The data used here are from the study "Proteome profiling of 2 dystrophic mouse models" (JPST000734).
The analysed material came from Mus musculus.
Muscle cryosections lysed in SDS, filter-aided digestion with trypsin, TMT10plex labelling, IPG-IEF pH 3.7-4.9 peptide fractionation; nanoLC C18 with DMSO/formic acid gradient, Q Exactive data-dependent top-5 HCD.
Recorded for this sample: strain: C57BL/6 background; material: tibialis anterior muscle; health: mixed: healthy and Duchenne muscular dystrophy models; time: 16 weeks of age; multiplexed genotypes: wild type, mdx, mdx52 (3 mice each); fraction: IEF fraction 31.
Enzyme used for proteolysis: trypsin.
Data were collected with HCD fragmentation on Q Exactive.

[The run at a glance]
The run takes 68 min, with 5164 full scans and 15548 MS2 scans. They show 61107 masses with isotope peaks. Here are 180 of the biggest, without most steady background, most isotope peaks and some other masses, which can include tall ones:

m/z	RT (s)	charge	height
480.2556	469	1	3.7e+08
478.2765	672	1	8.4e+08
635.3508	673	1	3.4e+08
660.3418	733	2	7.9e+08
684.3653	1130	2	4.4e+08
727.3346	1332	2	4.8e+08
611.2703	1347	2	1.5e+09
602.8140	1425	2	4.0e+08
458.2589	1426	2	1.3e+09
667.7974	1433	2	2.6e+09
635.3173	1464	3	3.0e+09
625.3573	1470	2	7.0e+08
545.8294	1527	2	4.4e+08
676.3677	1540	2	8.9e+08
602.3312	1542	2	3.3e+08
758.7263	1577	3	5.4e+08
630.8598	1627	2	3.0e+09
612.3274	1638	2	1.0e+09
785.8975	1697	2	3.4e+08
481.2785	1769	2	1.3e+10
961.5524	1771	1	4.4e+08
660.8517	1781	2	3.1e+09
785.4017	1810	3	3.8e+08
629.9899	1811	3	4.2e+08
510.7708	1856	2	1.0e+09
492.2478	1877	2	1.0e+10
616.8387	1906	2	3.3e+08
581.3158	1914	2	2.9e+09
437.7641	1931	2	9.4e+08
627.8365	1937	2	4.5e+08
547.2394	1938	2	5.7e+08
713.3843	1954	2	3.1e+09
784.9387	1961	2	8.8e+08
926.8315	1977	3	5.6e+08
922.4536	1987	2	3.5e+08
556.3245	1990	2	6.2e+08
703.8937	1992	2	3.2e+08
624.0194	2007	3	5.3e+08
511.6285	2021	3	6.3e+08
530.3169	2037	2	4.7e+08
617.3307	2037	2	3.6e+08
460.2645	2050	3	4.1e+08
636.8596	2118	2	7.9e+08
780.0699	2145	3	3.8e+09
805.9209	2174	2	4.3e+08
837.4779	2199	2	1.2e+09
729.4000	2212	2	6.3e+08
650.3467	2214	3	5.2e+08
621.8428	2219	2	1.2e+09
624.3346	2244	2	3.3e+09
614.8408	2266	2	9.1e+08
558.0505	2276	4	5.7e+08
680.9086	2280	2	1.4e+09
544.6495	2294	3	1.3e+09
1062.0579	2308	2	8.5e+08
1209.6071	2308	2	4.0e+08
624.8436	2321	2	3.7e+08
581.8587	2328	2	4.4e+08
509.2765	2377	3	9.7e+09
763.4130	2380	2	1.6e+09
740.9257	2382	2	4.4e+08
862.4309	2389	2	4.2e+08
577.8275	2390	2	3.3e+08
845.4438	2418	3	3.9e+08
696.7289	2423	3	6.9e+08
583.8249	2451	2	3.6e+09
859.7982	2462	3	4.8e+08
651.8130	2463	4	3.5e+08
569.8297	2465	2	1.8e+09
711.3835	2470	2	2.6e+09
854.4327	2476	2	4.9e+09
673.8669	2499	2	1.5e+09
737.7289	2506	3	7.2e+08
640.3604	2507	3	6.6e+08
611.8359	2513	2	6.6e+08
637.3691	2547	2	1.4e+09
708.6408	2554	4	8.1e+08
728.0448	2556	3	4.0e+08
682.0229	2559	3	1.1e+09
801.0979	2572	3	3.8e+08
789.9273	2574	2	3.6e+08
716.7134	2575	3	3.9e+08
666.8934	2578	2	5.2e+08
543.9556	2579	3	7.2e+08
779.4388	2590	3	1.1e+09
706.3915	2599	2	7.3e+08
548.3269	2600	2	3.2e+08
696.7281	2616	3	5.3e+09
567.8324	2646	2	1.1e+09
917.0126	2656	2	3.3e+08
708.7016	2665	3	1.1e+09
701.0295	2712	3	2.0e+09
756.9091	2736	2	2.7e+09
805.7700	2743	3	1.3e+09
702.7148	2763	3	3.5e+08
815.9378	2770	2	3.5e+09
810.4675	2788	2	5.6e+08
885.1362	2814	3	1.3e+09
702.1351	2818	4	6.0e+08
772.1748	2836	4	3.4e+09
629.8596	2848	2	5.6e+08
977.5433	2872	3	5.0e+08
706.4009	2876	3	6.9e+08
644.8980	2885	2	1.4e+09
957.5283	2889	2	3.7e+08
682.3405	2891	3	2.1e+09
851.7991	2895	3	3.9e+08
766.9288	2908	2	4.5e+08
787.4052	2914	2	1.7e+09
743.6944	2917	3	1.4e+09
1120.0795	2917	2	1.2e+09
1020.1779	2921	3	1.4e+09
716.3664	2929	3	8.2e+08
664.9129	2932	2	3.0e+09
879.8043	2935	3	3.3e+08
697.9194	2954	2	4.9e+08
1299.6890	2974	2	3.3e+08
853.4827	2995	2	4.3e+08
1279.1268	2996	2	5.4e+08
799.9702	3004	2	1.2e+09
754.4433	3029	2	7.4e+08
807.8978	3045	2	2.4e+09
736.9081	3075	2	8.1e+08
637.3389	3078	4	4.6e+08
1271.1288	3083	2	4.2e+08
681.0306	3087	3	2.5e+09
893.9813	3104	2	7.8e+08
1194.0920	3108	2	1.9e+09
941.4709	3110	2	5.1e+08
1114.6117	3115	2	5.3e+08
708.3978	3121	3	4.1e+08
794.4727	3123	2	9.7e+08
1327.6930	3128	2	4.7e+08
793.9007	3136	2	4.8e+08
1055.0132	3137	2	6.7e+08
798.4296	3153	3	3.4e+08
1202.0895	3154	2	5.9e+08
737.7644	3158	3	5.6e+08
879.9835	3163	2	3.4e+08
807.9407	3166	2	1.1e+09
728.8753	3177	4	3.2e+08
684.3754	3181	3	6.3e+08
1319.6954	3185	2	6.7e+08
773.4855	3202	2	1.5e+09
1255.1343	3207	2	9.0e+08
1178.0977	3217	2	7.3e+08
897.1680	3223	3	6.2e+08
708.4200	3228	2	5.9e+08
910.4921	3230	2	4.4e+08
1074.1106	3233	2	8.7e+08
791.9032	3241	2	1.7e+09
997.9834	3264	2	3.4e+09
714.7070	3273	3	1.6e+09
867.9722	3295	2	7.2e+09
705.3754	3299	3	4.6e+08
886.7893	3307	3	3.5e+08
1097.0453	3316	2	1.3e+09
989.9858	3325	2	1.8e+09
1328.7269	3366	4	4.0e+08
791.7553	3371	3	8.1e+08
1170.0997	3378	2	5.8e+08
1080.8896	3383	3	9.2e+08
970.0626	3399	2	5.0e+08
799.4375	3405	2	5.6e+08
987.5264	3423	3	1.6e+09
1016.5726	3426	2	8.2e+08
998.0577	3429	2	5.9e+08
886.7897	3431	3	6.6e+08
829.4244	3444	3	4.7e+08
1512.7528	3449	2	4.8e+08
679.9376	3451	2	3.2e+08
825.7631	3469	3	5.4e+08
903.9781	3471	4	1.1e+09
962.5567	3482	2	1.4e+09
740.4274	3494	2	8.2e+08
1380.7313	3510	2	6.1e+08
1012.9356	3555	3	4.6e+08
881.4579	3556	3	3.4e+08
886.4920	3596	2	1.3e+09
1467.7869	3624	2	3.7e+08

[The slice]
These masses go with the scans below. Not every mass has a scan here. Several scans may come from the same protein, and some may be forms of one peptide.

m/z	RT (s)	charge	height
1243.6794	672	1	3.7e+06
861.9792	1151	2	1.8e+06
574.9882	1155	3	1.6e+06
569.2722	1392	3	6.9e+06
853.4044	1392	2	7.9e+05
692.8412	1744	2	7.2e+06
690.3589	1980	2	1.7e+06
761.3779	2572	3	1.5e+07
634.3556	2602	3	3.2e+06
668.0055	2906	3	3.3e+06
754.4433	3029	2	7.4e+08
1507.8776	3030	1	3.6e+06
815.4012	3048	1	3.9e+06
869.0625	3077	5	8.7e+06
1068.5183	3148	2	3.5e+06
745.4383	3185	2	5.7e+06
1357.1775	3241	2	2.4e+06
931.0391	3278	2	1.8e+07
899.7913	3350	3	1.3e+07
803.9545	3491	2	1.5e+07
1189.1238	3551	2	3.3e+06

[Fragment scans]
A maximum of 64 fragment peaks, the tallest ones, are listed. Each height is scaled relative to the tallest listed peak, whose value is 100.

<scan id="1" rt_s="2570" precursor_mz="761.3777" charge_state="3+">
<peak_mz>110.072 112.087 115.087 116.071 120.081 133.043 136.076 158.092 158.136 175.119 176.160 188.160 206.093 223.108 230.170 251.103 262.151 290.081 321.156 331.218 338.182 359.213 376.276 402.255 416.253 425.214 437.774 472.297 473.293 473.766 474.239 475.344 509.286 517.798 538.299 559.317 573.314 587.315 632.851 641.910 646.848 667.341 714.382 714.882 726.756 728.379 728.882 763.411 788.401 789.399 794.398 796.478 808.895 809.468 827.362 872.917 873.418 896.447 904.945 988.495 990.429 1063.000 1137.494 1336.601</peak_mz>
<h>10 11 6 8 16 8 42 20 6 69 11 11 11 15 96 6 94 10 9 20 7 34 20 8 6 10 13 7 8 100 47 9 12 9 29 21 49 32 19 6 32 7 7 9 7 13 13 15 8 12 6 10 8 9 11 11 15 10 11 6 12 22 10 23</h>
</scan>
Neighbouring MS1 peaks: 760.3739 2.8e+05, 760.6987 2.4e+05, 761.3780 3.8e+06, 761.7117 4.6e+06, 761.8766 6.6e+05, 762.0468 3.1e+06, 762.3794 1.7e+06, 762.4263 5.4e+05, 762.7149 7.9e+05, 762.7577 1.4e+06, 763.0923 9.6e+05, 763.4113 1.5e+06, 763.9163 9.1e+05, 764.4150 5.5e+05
Interpreted peaks:
  112.087 imm R-NH3
  120.081 imm F
  133.043 imm C(cam)
  136.076 imm Y
  158.092 y(1)-NH3
  175.119 y(1)
  223.108 internal SY-CO
  230.170 tag ion
  251.103 internal SY
  290.081 internal C(cam)E
  321.156 y(2)-NH3
  331.218 a(1)
  338.182 y(2)
  359.213 b(1)
  416.253 b(3)^2
  425.214 y(3)
  473.293 internal DK(tmt)
  473.766 b(4)^2
  474.239 b(2)
  509.286 b(5)^2
  538.299 y(4)
  573.314 b(6)^2
  646.848 b(7)^2
  667.341 y(5)
  728.379 b(8)^2
  728.882 b(8)^2 M+1
  872.917 b(10)^2
  873.418 b(10)^2 M+1
  904.945 y(12)^2
  990.429 y(7)
  1137.494 y(8)
  1336.601 y(10)
Leading candidate: (tmt)-EDK(tmt)DAQFYC(cam)ELSYR
Confidence: 99%
Protein: Cell surface glycoprotein MUC18 (Mcam, Q8R2Y2)

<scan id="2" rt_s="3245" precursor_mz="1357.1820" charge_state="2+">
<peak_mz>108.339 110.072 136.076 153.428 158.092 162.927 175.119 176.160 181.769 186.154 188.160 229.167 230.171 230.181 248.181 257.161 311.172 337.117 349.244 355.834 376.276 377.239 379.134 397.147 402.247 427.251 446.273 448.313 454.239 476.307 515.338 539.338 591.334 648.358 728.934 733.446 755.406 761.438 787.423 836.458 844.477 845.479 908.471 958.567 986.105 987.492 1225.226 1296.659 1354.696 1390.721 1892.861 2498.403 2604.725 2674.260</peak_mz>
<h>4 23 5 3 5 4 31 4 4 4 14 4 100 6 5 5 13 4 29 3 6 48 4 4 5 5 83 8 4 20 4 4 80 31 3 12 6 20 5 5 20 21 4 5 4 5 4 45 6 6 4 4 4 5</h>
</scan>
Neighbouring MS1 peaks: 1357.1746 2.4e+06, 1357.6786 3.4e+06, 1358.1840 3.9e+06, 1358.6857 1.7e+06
Interpreted peaks:
  110.072 imm H
  136.076 imm Y
  158.092 y(1)-NH3
  175.119 y(1)
  230.171 tag ion
  257.161 y(2)-NH3
  311.172 internal PVN
  349.244 a(1)
  377.239 b(1)
  397.147 internal HSGD
  446.273 y(4)
  448.313 a(2)
  476.307 b(2)
  591.334 b(3)
  648.358 b(4)
  733.446 a(5)
  761.438 b(5)
  844.477 b(6)-CH4SO
  845.479 b(6)-CH4SO M+1
  908.471 b(6)
  1296.659 y(11)
Leading candidate: (tmt)-FVDGLM(ox)IHSGDPVNYYVDTAVR
Confidence: 90%
Protein: Small ribosomal subunit protein uS3 (Rps3, P62908)

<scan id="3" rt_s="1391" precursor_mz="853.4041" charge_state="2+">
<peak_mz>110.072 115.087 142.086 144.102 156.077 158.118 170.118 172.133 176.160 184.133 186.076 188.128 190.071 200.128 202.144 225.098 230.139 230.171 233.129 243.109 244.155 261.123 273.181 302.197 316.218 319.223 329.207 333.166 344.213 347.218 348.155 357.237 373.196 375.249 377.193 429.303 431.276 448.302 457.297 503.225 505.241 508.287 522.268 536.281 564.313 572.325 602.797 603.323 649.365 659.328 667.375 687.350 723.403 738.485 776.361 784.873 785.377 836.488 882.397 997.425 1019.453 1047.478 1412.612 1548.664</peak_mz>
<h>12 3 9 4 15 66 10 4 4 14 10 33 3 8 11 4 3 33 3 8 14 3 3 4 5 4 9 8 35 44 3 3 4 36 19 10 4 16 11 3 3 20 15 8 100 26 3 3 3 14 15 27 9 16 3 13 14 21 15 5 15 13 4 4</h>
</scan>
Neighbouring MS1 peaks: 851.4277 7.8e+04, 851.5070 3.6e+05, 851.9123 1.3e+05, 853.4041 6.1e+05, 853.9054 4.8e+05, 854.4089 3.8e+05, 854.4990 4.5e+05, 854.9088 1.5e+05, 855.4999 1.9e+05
Interpreted peaks:
  110.072 imm H
  156.077 y(1)
  225.098 y(2)-H2O
  230.171 tag ion
  243.109 y(2)
  316.218 a(1)
  344.213 b(1)
  348.155 internal PYS
  429.303 a(2)
  457.297 b(2)
  503.225 y(4)
  572.325 b(3)
  659.328 y(5)
  687.350 b(4)
  1019.453 y(9)
  1047.478 b(8)
Leading candidate: (tmt)-NIDDGTSDRPYSH
Confidence: 99%
Protein: Large ribosomal subunit protein eL27 (Rpl27, P61358)

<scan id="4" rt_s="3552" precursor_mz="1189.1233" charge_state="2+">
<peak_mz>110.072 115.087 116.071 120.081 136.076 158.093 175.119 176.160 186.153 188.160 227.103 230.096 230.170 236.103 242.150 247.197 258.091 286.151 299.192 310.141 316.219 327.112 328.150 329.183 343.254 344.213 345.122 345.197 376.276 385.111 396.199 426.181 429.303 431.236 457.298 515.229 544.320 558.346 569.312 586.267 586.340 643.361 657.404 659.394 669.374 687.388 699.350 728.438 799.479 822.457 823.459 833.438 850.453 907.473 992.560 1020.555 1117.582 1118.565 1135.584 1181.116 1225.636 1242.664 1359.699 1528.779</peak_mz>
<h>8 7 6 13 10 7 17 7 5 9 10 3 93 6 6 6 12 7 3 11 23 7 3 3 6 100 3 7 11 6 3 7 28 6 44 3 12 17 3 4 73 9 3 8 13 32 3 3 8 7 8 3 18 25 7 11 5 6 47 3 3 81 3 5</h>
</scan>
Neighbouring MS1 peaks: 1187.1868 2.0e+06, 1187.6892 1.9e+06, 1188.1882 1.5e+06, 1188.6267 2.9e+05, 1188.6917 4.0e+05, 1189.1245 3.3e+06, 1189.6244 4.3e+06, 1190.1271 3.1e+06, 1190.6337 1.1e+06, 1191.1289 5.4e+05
Interpreted peaks:
  136.076 imm Y
  158.093 y(1)-NH3
  175.119 y(1)
  230.096 internal PC(cam)-CO
  230.170 tag ion
  242.150 internal LQ
  258.091 internal PC(cam)
  286.151 y(2)-NH3
  316.219 a(1)
  327.112 internal PC(cam)S-H2O
  329.183 internal SVAA
  344.213 b(1)
  345.122 internal PC(cam)S
  429.303 a(2)
  431.236 y(3)
  457.298 b(2)
  515.229 internal PC(cam)SVA
  544.320 y(4)
  558.346 a(3)
  569.312 b(3)-NH3
  586.267 internal PC(cam)SVAA
  586.340 b(3)
  657.404 y(5)
  659.394 a(4)
  669.374 b(4)-H2O
  687.388 b(4)
  728.438 y(6)
  799.479 y(7)
  822.457 a(5)
  823.459 a(5) M+1
  850.453 b(5)
  907.473 b(6)
  992.560 a(7)
  1020.555 b(7)
  1117.582 b(8)-H2O
  1118.565 b(8)-NH3
  1135.584 b(8)
  1225.636 y(11)-NH3
  1242.664 y(11)
Leading candidate: (tmt)-NLETYGLDPC(cam)SVAAILQQR
Confidence: 99%
Protein: Eukaryotic translation initiation factor 2D (Eif2d, Q61211)

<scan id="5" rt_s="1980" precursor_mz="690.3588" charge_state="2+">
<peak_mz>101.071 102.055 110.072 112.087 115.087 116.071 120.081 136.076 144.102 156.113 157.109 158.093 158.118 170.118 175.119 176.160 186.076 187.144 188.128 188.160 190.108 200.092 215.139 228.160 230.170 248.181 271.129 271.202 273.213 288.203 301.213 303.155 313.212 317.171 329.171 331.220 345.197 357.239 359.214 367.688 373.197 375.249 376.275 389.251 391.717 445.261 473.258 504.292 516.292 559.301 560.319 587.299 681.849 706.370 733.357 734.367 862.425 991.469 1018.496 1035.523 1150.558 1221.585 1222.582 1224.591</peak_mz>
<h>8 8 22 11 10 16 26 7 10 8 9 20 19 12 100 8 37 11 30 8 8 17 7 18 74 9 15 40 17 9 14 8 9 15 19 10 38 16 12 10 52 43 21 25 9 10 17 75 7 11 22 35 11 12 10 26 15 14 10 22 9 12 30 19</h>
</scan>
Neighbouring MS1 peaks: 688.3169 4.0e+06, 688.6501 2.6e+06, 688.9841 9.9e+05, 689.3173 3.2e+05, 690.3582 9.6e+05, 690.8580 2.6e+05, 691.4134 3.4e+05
Interpreted peaks:
  101.071 imm Q
  102.055 imm E
  112.087 imm R-NH3
  120.081 imm F
  157.109 y(1)-H2O
  158.093 y(1)-NH3
  175.119 y(1)
  230.170 tag ion
  288.203 y(2)
  345.197 b(1)
  389.251 y(3)
  445.261 a(2)
  473.258 b(2)
  559.301 a(3)
  587.299 b(3)
  681.849 parent-NH3^2
  706.370 a(4)
  734.367 b(4)
  862.425 b(5)
  991.469 b(6)
  1018.496 y(8)-NH3
  1035.523 y(8)
Leading candidate: (tmt)-N(deam)QNFQETLR
Confidence: 99%
Protein: Protein unc-45 homolog B (Unc45b, Q8CGY6)

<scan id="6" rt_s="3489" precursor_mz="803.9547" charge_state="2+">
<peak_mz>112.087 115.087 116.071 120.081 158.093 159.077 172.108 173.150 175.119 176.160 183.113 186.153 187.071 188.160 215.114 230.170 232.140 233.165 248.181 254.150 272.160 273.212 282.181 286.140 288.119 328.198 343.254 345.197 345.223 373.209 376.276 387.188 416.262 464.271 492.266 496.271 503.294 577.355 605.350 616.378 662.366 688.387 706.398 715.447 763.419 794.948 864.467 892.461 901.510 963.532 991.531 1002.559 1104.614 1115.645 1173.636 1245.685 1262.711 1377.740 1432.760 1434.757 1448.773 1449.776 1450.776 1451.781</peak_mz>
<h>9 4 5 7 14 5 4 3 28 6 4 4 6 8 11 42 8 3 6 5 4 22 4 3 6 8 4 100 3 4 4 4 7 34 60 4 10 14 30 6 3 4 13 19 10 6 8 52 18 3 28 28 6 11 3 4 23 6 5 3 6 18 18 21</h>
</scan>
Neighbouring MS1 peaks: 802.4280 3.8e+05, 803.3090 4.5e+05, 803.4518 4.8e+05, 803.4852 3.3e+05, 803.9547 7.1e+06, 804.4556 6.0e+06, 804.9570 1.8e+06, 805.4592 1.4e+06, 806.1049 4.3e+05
Interpreted peaks:
  112.087 imm R-NH3
  120.081 imm F
  158.093 y(1)-NH3
  159.077 internal TG
  175.119 y(1)
  187.071 internal GE
  215.114 y(2)-NH3
  230.170 tag ion
  232.140 y(2)
  254.150 internal ITG-H2O
  272.160 internal ITG
  286.140 internal GEV
  288.119 internal TGE
  328.198 y(3)-NH3
  345.197 b(1)
  345.223 y(3)
  387.188 internal TGEV
  416.262 y(4)
  464.271 a(2)
  492.266 b(2)
  503.294 y(5)
  577.355 a(3)
  605.350 b(3)
  616.378 y(6)
  688.387 b(4)-H2O
  706.398 b(4)
  715.447 y(7)
  763.419 b(5)
  794.948 parent-H2O^2
  864.467 a(6)
  892.461 b(6)
  901.510 y(9)
  963.532 a(7)
  991.531 b(7)
  1002.559 y(10)
  1104.614 b(8)
  1115.645 y(11)
  1173.636 b(9)-H2O
  1245.685 y(12)-NH3
  1262.711 y(12)
Leading candidate: (tmt)-DFITGEVISALGR
Confidence: 99%
Protein: Actin-binding LIM protein 3 (Ablim3, Q69ZX8)

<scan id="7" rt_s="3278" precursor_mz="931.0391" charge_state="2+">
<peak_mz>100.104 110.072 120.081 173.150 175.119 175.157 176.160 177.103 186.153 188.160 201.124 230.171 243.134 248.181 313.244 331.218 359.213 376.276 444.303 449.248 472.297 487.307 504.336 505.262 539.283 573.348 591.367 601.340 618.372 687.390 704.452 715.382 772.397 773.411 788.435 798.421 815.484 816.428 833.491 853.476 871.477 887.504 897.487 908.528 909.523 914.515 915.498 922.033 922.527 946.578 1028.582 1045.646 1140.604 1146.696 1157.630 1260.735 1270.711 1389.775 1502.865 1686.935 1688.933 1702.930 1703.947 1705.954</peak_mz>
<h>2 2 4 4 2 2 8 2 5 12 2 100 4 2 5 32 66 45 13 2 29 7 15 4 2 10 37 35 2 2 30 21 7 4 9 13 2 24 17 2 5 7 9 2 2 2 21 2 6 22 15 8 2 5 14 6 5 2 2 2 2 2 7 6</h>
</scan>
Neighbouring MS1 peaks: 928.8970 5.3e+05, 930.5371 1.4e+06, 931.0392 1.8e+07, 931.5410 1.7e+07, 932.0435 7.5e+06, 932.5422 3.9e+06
Interpreted peaks:
  201.124 internal TV
  230.171 tag ion
  243.134 internal LE
  331.218 a(1)
  359.213 b(1)
  376.276 y(1)
  444.303 a(2)
  472.297 b(2)
  487.307 y(2)-NH3
  504.336 y(2)
  573.348 a(3)
  591.367 y(3)
  601.340 b(3)
  687.390 a(4)
  704.452 y(4)
  715.382 b(4)
  788.435 a(5)
  798.421 b(5)-H2O
  815.484 y(5)-H2O
  816.428 b(5)
  833.491 y(5)
  887.504 a(6)
  897.487 b(6)-H2O
  915.498 b(6)
  922.033 parent-H2O^2
  922.527 parent-NH3^2
  946.578 y(6)
  1028.582 b(7)
  1045.646 y(7)
  1140.604 b(8)-NH3
  1146.696 y(8)
  1157.630 b(8)
  1260.735 y(9)
  1270.711 b(9)
  1389.775 y(10)
  1502.865 y(11)
Leading candidate: (tmt)-ELENTVLELSQK(tmt)
Confidence: 99%
Protein: Golgin subfamily A member 4 (Golga4, Q91VW5)

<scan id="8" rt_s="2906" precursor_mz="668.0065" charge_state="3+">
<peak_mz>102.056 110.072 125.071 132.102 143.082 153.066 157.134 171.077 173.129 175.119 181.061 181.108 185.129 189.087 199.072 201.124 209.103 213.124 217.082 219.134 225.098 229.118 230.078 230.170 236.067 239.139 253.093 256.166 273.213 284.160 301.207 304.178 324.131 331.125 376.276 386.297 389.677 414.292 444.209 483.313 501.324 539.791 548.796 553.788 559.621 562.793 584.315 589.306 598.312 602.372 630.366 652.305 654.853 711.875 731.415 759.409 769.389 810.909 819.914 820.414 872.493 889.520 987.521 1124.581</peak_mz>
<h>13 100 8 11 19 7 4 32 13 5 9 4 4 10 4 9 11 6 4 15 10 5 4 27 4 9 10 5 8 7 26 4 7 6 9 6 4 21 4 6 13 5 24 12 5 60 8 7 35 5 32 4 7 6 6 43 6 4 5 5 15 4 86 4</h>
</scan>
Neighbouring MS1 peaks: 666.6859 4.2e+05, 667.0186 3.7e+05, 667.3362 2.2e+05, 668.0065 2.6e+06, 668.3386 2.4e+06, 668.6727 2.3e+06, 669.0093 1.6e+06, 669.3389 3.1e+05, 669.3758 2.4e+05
Interpreted peaks: nothing assigned
Leading candidate: no confident match

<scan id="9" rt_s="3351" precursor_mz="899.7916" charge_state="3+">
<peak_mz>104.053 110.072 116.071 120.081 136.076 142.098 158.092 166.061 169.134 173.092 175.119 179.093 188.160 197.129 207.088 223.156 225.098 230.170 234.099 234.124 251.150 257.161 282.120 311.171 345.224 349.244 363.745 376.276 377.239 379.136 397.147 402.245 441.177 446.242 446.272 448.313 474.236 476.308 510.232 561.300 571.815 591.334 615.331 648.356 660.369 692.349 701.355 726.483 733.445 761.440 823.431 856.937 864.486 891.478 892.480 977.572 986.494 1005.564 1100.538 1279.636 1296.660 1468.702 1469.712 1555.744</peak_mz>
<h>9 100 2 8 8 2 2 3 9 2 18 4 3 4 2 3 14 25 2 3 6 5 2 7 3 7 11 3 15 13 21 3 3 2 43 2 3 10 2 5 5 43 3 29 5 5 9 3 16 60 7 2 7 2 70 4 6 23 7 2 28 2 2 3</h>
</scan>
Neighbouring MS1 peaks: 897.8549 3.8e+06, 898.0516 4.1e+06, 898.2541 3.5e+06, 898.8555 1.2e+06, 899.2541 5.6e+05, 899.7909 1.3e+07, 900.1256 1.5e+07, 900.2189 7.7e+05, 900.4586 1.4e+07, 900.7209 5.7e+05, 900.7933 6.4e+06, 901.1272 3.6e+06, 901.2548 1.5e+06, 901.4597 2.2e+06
Compared with scan 2, this peptide measures about 16.00 Da lighter. Recurring here: scan 2's b(1), b(2), b(3), b(4), b(5), y(1), y(4) and y(11). Shifted by that mass: scan 2's b(6) to 892.480.
Interpreted peaks:
  104.053 imm M
  110.072 imm H
  120.081 imm F
  136.076 imm Y
  158.092 y(1)-NH3
  169.134 internal PV-CO
  173.092 internal TA
  175.119 y(1)
  197.129 internal PV
  207.088 internal HS-H2O
  223.156 internal IH-CO
  225.098 internal HS
  230.170 tag ion
  251.150 internal IH
  257.161 y(2)-NH3
  282.120 internal HSG
  311.171 internal PVN
  345.224 y(3)
  349.244 a(1)
  377.239 b(1)
  397.147 internal HSGD
  441.177 internal NYY
  446.272 y(4)
  448.313 a(2)
  474.236 internal PVNY
  476.308 b(2)
  561.300 y(5)
  571.815 b(8)^2
  591.334 b(3)
  615.331 b(9)^2
  648.356 b(4)
  660.369 y(6)
  692.349 b(11)-H2O^2
  701.355 b(11)^2
  733.445 a(5)
  761.440 b(5)
  823.431 y(7)
  864.486 a(6)
  892.480 b(6)
  977.572 a(7)
  986.494 y(8)
  1005.564 b(7)
  1100.538 y(9)
  1279.636 y(11)-NH3
  1296.660 y(11)
  1468.702 y(13)
  1469.712 y(13) M+1
  1555.744 y(14)
Leading candidate: (tmt)-FVDGLMIHSGDPVNYYVDTAVR
Confidence: 99%
Protein: Small ribosomal subunit protein uS3 (Rps3, P62908)

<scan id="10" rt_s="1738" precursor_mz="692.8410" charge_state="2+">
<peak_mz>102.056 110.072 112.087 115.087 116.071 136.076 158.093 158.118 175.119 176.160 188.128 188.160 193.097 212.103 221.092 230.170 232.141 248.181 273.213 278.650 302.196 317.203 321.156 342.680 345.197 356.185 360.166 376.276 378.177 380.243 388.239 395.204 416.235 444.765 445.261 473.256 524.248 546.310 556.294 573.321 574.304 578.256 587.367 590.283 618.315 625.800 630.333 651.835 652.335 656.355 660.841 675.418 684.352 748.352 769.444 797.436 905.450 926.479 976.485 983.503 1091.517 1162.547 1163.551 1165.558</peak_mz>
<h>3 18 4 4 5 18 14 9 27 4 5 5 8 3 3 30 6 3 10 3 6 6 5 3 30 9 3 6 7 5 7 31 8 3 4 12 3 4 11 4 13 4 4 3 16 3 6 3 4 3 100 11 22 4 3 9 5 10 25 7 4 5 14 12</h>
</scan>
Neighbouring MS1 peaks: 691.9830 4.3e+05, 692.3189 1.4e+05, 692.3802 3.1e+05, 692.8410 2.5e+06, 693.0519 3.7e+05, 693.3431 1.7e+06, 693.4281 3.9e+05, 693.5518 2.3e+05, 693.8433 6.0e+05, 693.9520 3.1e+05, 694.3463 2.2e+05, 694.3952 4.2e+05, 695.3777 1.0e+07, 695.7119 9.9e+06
Interpreted peaks:
  112.087 imm R-NH3
  136.076 imm Y
  158.093 y(1)-NH3
  175.119 y(1)
  230.170 tag ion
  317.203 a(1)
  321.156 y(2)-NH3
  345.197 b(1)
  378.177 y(3)-NH3
  388.239 a(2)
  395.204 y(3)
  416.235 b(2)
  445.261 a(3)
  473.256 b(3)
  524.248 y(4)
  556.294 b(4)-CH4SO
  660.841 parent-CH4SO^2
  684.352 b(5)-CH4SO
  748.352 b(5)
  797.436 b(6)-CH4SO
  905.450 y(8)-CH4SO
  926.479 b(7)-CH4SO
  976.485 y(9)-CH4SO
  983.503 b(8)-CH4SO
Leading candidate: (tmt)-DAGM(ox)QLQ(deam)GYR
Confidence: 99%
Protein: Aspartate aminotransferase, mitochondrial (Got2, P05202)

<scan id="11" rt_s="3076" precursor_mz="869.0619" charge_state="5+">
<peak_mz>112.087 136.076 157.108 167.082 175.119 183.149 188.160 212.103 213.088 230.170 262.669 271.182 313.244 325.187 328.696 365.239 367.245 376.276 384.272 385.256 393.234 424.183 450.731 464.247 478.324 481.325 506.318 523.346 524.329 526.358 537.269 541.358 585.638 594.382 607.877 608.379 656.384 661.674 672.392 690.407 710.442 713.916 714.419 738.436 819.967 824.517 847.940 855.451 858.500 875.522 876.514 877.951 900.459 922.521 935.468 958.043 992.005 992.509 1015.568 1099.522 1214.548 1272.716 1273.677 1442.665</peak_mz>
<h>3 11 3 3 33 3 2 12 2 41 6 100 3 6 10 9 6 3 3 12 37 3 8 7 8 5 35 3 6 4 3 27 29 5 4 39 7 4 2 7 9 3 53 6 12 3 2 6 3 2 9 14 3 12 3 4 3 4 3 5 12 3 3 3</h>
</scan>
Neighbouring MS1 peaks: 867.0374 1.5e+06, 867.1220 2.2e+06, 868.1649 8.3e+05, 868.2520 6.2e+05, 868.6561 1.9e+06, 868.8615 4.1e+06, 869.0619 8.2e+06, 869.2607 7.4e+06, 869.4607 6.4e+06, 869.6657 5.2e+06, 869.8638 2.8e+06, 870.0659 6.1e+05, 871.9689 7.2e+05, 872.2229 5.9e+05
Interpreted peaks:
  112.087 imm R-NH3
  136.076 imm Y
  157.108 y(1)-H2O
  175.119 y(1)
  212.103 internal PN
  213.088 internal PD
  230.170 tag ion
  262.669 y(4)-NH3^2
  271.182 y(4)^2
  325.187 internal PNL
  328.696 y(5)^2
  365.239 a(1)
  367.245 internal PLR
  393.234 b(1)
  424.183 internal PDPN
  450.731 y(7)^2
  478.324 a(2)
  506.318 b(2)
  523.346 y(4)-H2O
  524.329 y(4)-NH3
  526.358 internal PAK(tmt)
  537.269 internal PDPNL
  541.358 y(4)
  585.638 y(15)^3
  608.379 b(7)^2
  656.384 y(5)
  661.674 y(17)^3
  672.392 b(4)-H2O
  690.407 b(4)
  710.442 internal PSPAK(tmt)
  714.419 b(9)^2
  738.436 internal PAK(tmt)PD
  819.967 b(11)^2
  858.500 b(6)
  876.514 b(12)^2
  877.951 y(15)^2
  900.459 y(7)
  935.468 y(16)^2
  958.043 b(13)^2
  992.005 y(17)^2
  992.509 y(17)^2 M+1
Leading candidate: (tmt)-YLPSPAK(tmt)PDPNLYNTLDLN(deam)GGK(tmt)GGPGDEDDPLRR picked at isotope +1
Confidence: 90%
Protein: Band 3 anion transport protein (Slc4a1, P04919)

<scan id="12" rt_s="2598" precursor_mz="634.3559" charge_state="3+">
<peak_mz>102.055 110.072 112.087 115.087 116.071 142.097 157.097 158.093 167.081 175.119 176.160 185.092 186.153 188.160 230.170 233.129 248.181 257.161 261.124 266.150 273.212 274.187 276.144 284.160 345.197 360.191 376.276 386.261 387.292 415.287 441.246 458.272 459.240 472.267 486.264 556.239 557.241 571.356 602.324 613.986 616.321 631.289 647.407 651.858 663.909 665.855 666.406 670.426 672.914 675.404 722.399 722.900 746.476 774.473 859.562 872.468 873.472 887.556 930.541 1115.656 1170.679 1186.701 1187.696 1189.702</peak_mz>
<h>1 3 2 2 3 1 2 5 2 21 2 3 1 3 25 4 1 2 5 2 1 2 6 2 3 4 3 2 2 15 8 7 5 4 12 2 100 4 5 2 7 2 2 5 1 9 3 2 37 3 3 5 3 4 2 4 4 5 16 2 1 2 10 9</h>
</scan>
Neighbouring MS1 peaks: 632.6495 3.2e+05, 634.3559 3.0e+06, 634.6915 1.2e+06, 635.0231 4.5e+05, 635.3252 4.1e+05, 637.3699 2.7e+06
Interpreted peaks:
  112.087 imm R-NH3
  157.097 internal PS-CO
  158.093 y(1)-NH3
  167.081 internal PS-H2O
  175.119 y(1)
  185.092 internal PS
  230.170 tag ion
  233.129 internal PY-CO
  257.161 y(2)-NH3
  261.124 internal PY
  266.150 internal PSV-H2O
  274.187 y(2)
  284.160 internal PSV
  345.197 b(1)
  360.191 internal PYV
  387.292 internal GK(tmt)-CO
  415.287 internal GK(tmt)
  441.246 y(4)-NH3
  458.272 y(4)
  486.264 b(5)^2
  557.241 b(3)
  571.356 y(5)
  616.321 b(7)^2
  663.909 y(10)-H2O^2
  665.855 b(8)^2
  670.426 y(6)
  672.914 y(10)^2
  675.404 internal GK(tmt)PY
  722.399 b(9)^2
  722.900 b(9)^2 M+1
  930.541 y(8)
Leading candidate: (tmt)-DDN(-nh3)GK(tmt)PYVLPSVR
Confidence: 70%
Lower-ranked matches: other [30%]
Protein: Aspartate aminotransferase, mitochondrial (Got2, P05202), if the peptide is right

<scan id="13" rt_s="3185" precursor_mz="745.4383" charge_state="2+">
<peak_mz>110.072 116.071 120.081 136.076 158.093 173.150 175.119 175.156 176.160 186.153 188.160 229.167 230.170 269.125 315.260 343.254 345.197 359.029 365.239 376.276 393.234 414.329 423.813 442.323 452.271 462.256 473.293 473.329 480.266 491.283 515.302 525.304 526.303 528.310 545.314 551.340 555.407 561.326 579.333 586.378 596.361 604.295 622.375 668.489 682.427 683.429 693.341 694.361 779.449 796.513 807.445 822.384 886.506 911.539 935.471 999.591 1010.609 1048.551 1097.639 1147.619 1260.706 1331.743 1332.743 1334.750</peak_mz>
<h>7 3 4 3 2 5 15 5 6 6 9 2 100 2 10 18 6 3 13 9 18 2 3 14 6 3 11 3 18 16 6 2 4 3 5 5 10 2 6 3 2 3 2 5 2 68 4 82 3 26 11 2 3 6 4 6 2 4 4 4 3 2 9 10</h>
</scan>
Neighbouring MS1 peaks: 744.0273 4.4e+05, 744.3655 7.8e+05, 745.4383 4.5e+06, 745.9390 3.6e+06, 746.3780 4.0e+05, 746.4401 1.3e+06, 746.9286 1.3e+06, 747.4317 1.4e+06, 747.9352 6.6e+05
Interpreted peaks:
  136.076 imm Y
  230.170 tag ion
  365.239 a(1)
  376.276 y(1)
  393.234 b(1)
  452.271 a(2)
  462.256 b(2)-H2O
  473.293 y(2)
  480.266 b(2)
  551.340 a(3)
  561.326 b(3)-H2O
  579.333 b(3)
  586.378 y(3)
  683.429 y(4)
  694.361 b(4)
  779.449 a(5)
  796.513 y(5)
  807.445 b(5)
  911.539 y(6)
  1010.609 y(7)
  1097.639 y(8)
Leading candidate: (tmt)-YSVDIPLD(-h2o)K(tmt)
Confidence: 90%
Protein: Large ribosomal subunit protein eL27 (Rpl27, P61358)

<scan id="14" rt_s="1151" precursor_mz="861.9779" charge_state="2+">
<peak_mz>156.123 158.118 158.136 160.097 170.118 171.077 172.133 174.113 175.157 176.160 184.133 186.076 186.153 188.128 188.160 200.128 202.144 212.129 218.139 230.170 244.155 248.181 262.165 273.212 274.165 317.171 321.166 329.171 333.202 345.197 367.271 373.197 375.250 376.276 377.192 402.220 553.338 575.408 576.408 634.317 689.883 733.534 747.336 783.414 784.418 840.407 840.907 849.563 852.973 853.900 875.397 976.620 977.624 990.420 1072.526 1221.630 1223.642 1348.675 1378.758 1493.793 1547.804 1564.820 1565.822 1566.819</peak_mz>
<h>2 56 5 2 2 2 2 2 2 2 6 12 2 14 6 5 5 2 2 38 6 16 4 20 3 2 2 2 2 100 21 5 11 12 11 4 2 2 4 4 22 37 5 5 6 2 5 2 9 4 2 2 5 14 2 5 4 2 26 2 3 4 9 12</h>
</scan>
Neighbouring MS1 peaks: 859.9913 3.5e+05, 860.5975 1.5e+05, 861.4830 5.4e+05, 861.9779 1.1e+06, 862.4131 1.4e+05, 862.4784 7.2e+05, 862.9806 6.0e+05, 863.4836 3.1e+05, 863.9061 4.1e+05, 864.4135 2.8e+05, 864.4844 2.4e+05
Interpreted peaks:
  230.170 tag ion
  345.197 b(1)
  376.276 y(1)
  402.220 b(2)
  553.338 y(5)^2
  689.883 y(8)^2
  733.534 y(2)
  747.336 b(5)
  852.973 parent-H2O^2
  875.397 b(6)
  976.620 y(4)
  990.420 b(7)
  1378.758 y(8)
Leading candidate: (tmt)-N(deam)GSEEQDK(tmt)K(tmt)
Confidence: 99%
Protein: Kinectin (Ktn1, Q61595)

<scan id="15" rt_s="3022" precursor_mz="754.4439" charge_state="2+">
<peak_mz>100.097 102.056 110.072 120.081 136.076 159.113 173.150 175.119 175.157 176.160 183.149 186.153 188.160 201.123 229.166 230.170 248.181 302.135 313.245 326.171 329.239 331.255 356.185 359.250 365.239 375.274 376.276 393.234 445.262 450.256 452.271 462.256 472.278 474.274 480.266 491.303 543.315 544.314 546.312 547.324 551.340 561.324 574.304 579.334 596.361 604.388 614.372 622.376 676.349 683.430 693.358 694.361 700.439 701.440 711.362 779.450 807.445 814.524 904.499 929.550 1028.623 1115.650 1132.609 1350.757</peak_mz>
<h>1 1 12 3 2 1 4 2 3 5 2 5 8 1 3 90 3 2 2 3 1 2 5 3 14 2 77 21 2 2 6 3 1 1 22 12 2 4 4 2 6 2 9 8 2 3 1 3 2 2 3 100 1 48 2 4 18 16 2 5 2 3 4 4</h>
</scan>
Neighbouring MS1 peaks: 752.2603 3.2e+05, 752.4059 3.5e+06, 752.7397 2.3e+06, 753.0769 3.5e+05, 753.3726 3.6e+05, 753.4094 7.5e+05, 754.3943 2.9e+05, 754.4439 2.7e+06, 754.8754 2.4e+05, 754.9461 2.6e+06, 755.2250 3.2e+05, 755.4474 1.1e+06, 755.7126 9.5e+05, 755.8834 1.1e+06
Relative to scan 13, the neutral mass is about 18.01 Da heavier. The peaks in common include that scan's b(1), b(2), b(3), b(4), b(5) and y(1). Shifted by that mass: that scan's y(2) to 491.303, y(3) to 604.388, y(4) to 701.440, y(5) to 814.524, y(6) to 929.550.
Interpreted peaks:
  136.076 imm Y
  230.170 tag ion
  302.135 internal SVD
  326.171 internal DIP
  359.250 y(1)-NH3
  365.239 a(1)
  376.276 y(1)
  393.234 b(1)
  452.271 a(2)
  462.256 b(2)-H2O
  474.274 y(2)-NH3
  480.266 b(2)
  491.303 y(2)
  551.340 a(3)
  561.324 b(3)-H2O
  579.334 b(3)
  604.388 y(3)
  676.349 b(4)-H2O
  683.430 y(4)-H2O
  694.361 b(4)
  701.440 y(4)
  779.450 a(5)
  807.445 b(5)
  814.524 y(5)
  904.499 b(6)
  929.550 y(6)
  1028.623 y(7)
  1115.650 y(8)
  1132.609 b(8)
Leading candidate: (tmt)-YSVDIPLDK(tmt)
Confidence: 99%
Protein: Large ribosomal subunit protein eL27 (Rpl27, P61358)

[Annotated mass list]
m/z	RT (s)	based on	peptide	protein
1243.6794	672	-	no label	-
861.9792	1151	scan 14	(tmt)-N(deam)GSEEQDK(tmt)K(tmt)	Ktn1
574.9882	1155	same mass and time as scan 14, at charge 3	(tmt)-N(deam)GSEEQDK(tmt)K(tmt)	Ktn1
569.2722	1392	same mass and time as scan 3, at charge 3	(tmt)-NIDDGTSDRPYSH	Rpl27
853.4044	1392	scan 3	(tmt)-NIDDGTSDRPYSH	Rpl27
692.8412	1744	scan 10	(tmt)-DAGM(ox)QLQ(deam)GYR	Got2
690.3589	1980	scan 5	(tmt)-N(deam)QNFQETLR	Unc45b
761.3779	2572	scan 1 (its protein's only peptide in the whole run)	(tmt)-EDK(tmt)DAQFYC(cam)ELSYR	Mcam (rests on one peptide)
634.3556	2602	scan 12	(tmt)-DDN(-nh3)GK(tmt)PYVLPSVR (uncertain)	Got2, if the peptide is right
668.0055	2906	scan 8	no label	-
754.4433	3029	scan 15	(tmt)-YSVDIPLDK(tmt)	Rpl27
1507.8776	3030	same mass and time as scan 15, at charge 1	(tmt)-YSVDIPLDK(tmt)	Rpl27
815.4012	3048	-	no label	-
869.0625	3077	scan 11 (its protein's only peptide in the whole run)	(tmt)-YLPSPAK(tmt)PDPNLYNTLDLN(deam)GGK(tmt)GGPGDEDDPLRR picked at isotope +1	Slc4a1 (rests on one peptide)
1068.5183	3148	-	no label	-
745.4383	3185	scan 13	(tmt)-YSVDIPLD(-h2o)K(tmt)	Rpl27
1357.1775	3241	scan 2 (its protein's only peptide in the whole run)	(tmt)-FVDGLM(ox)IHSGDPVNYYVDTAVR	Rps3 (rests on one peptide)
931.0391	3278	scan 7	(tmt)-ELENTVLELSQK(tmt)	Golga4
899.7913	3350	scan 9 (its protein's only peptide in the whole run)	(tmt)-FVDGLMIHSGDPVNYYVDTAVR	Rps3 (rests on one peptide)
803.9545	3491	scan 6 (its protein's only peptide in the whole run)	(tmt)-DFITGEVISALGR	Ablim3 (rests on one peptide)
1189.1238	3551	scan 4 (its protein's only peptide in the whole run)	(tmt)-NLETYGLDPC(cam)SVAAILQQR	Eif2d (rests on one peptide)

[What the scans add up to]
- Scans 3, 13 and 15: 2 peptides of Large ribosomal subunit protein eL27 (Rpl27, P61358). These scans cover residues 28-40 and 85-93 of its 136 residues.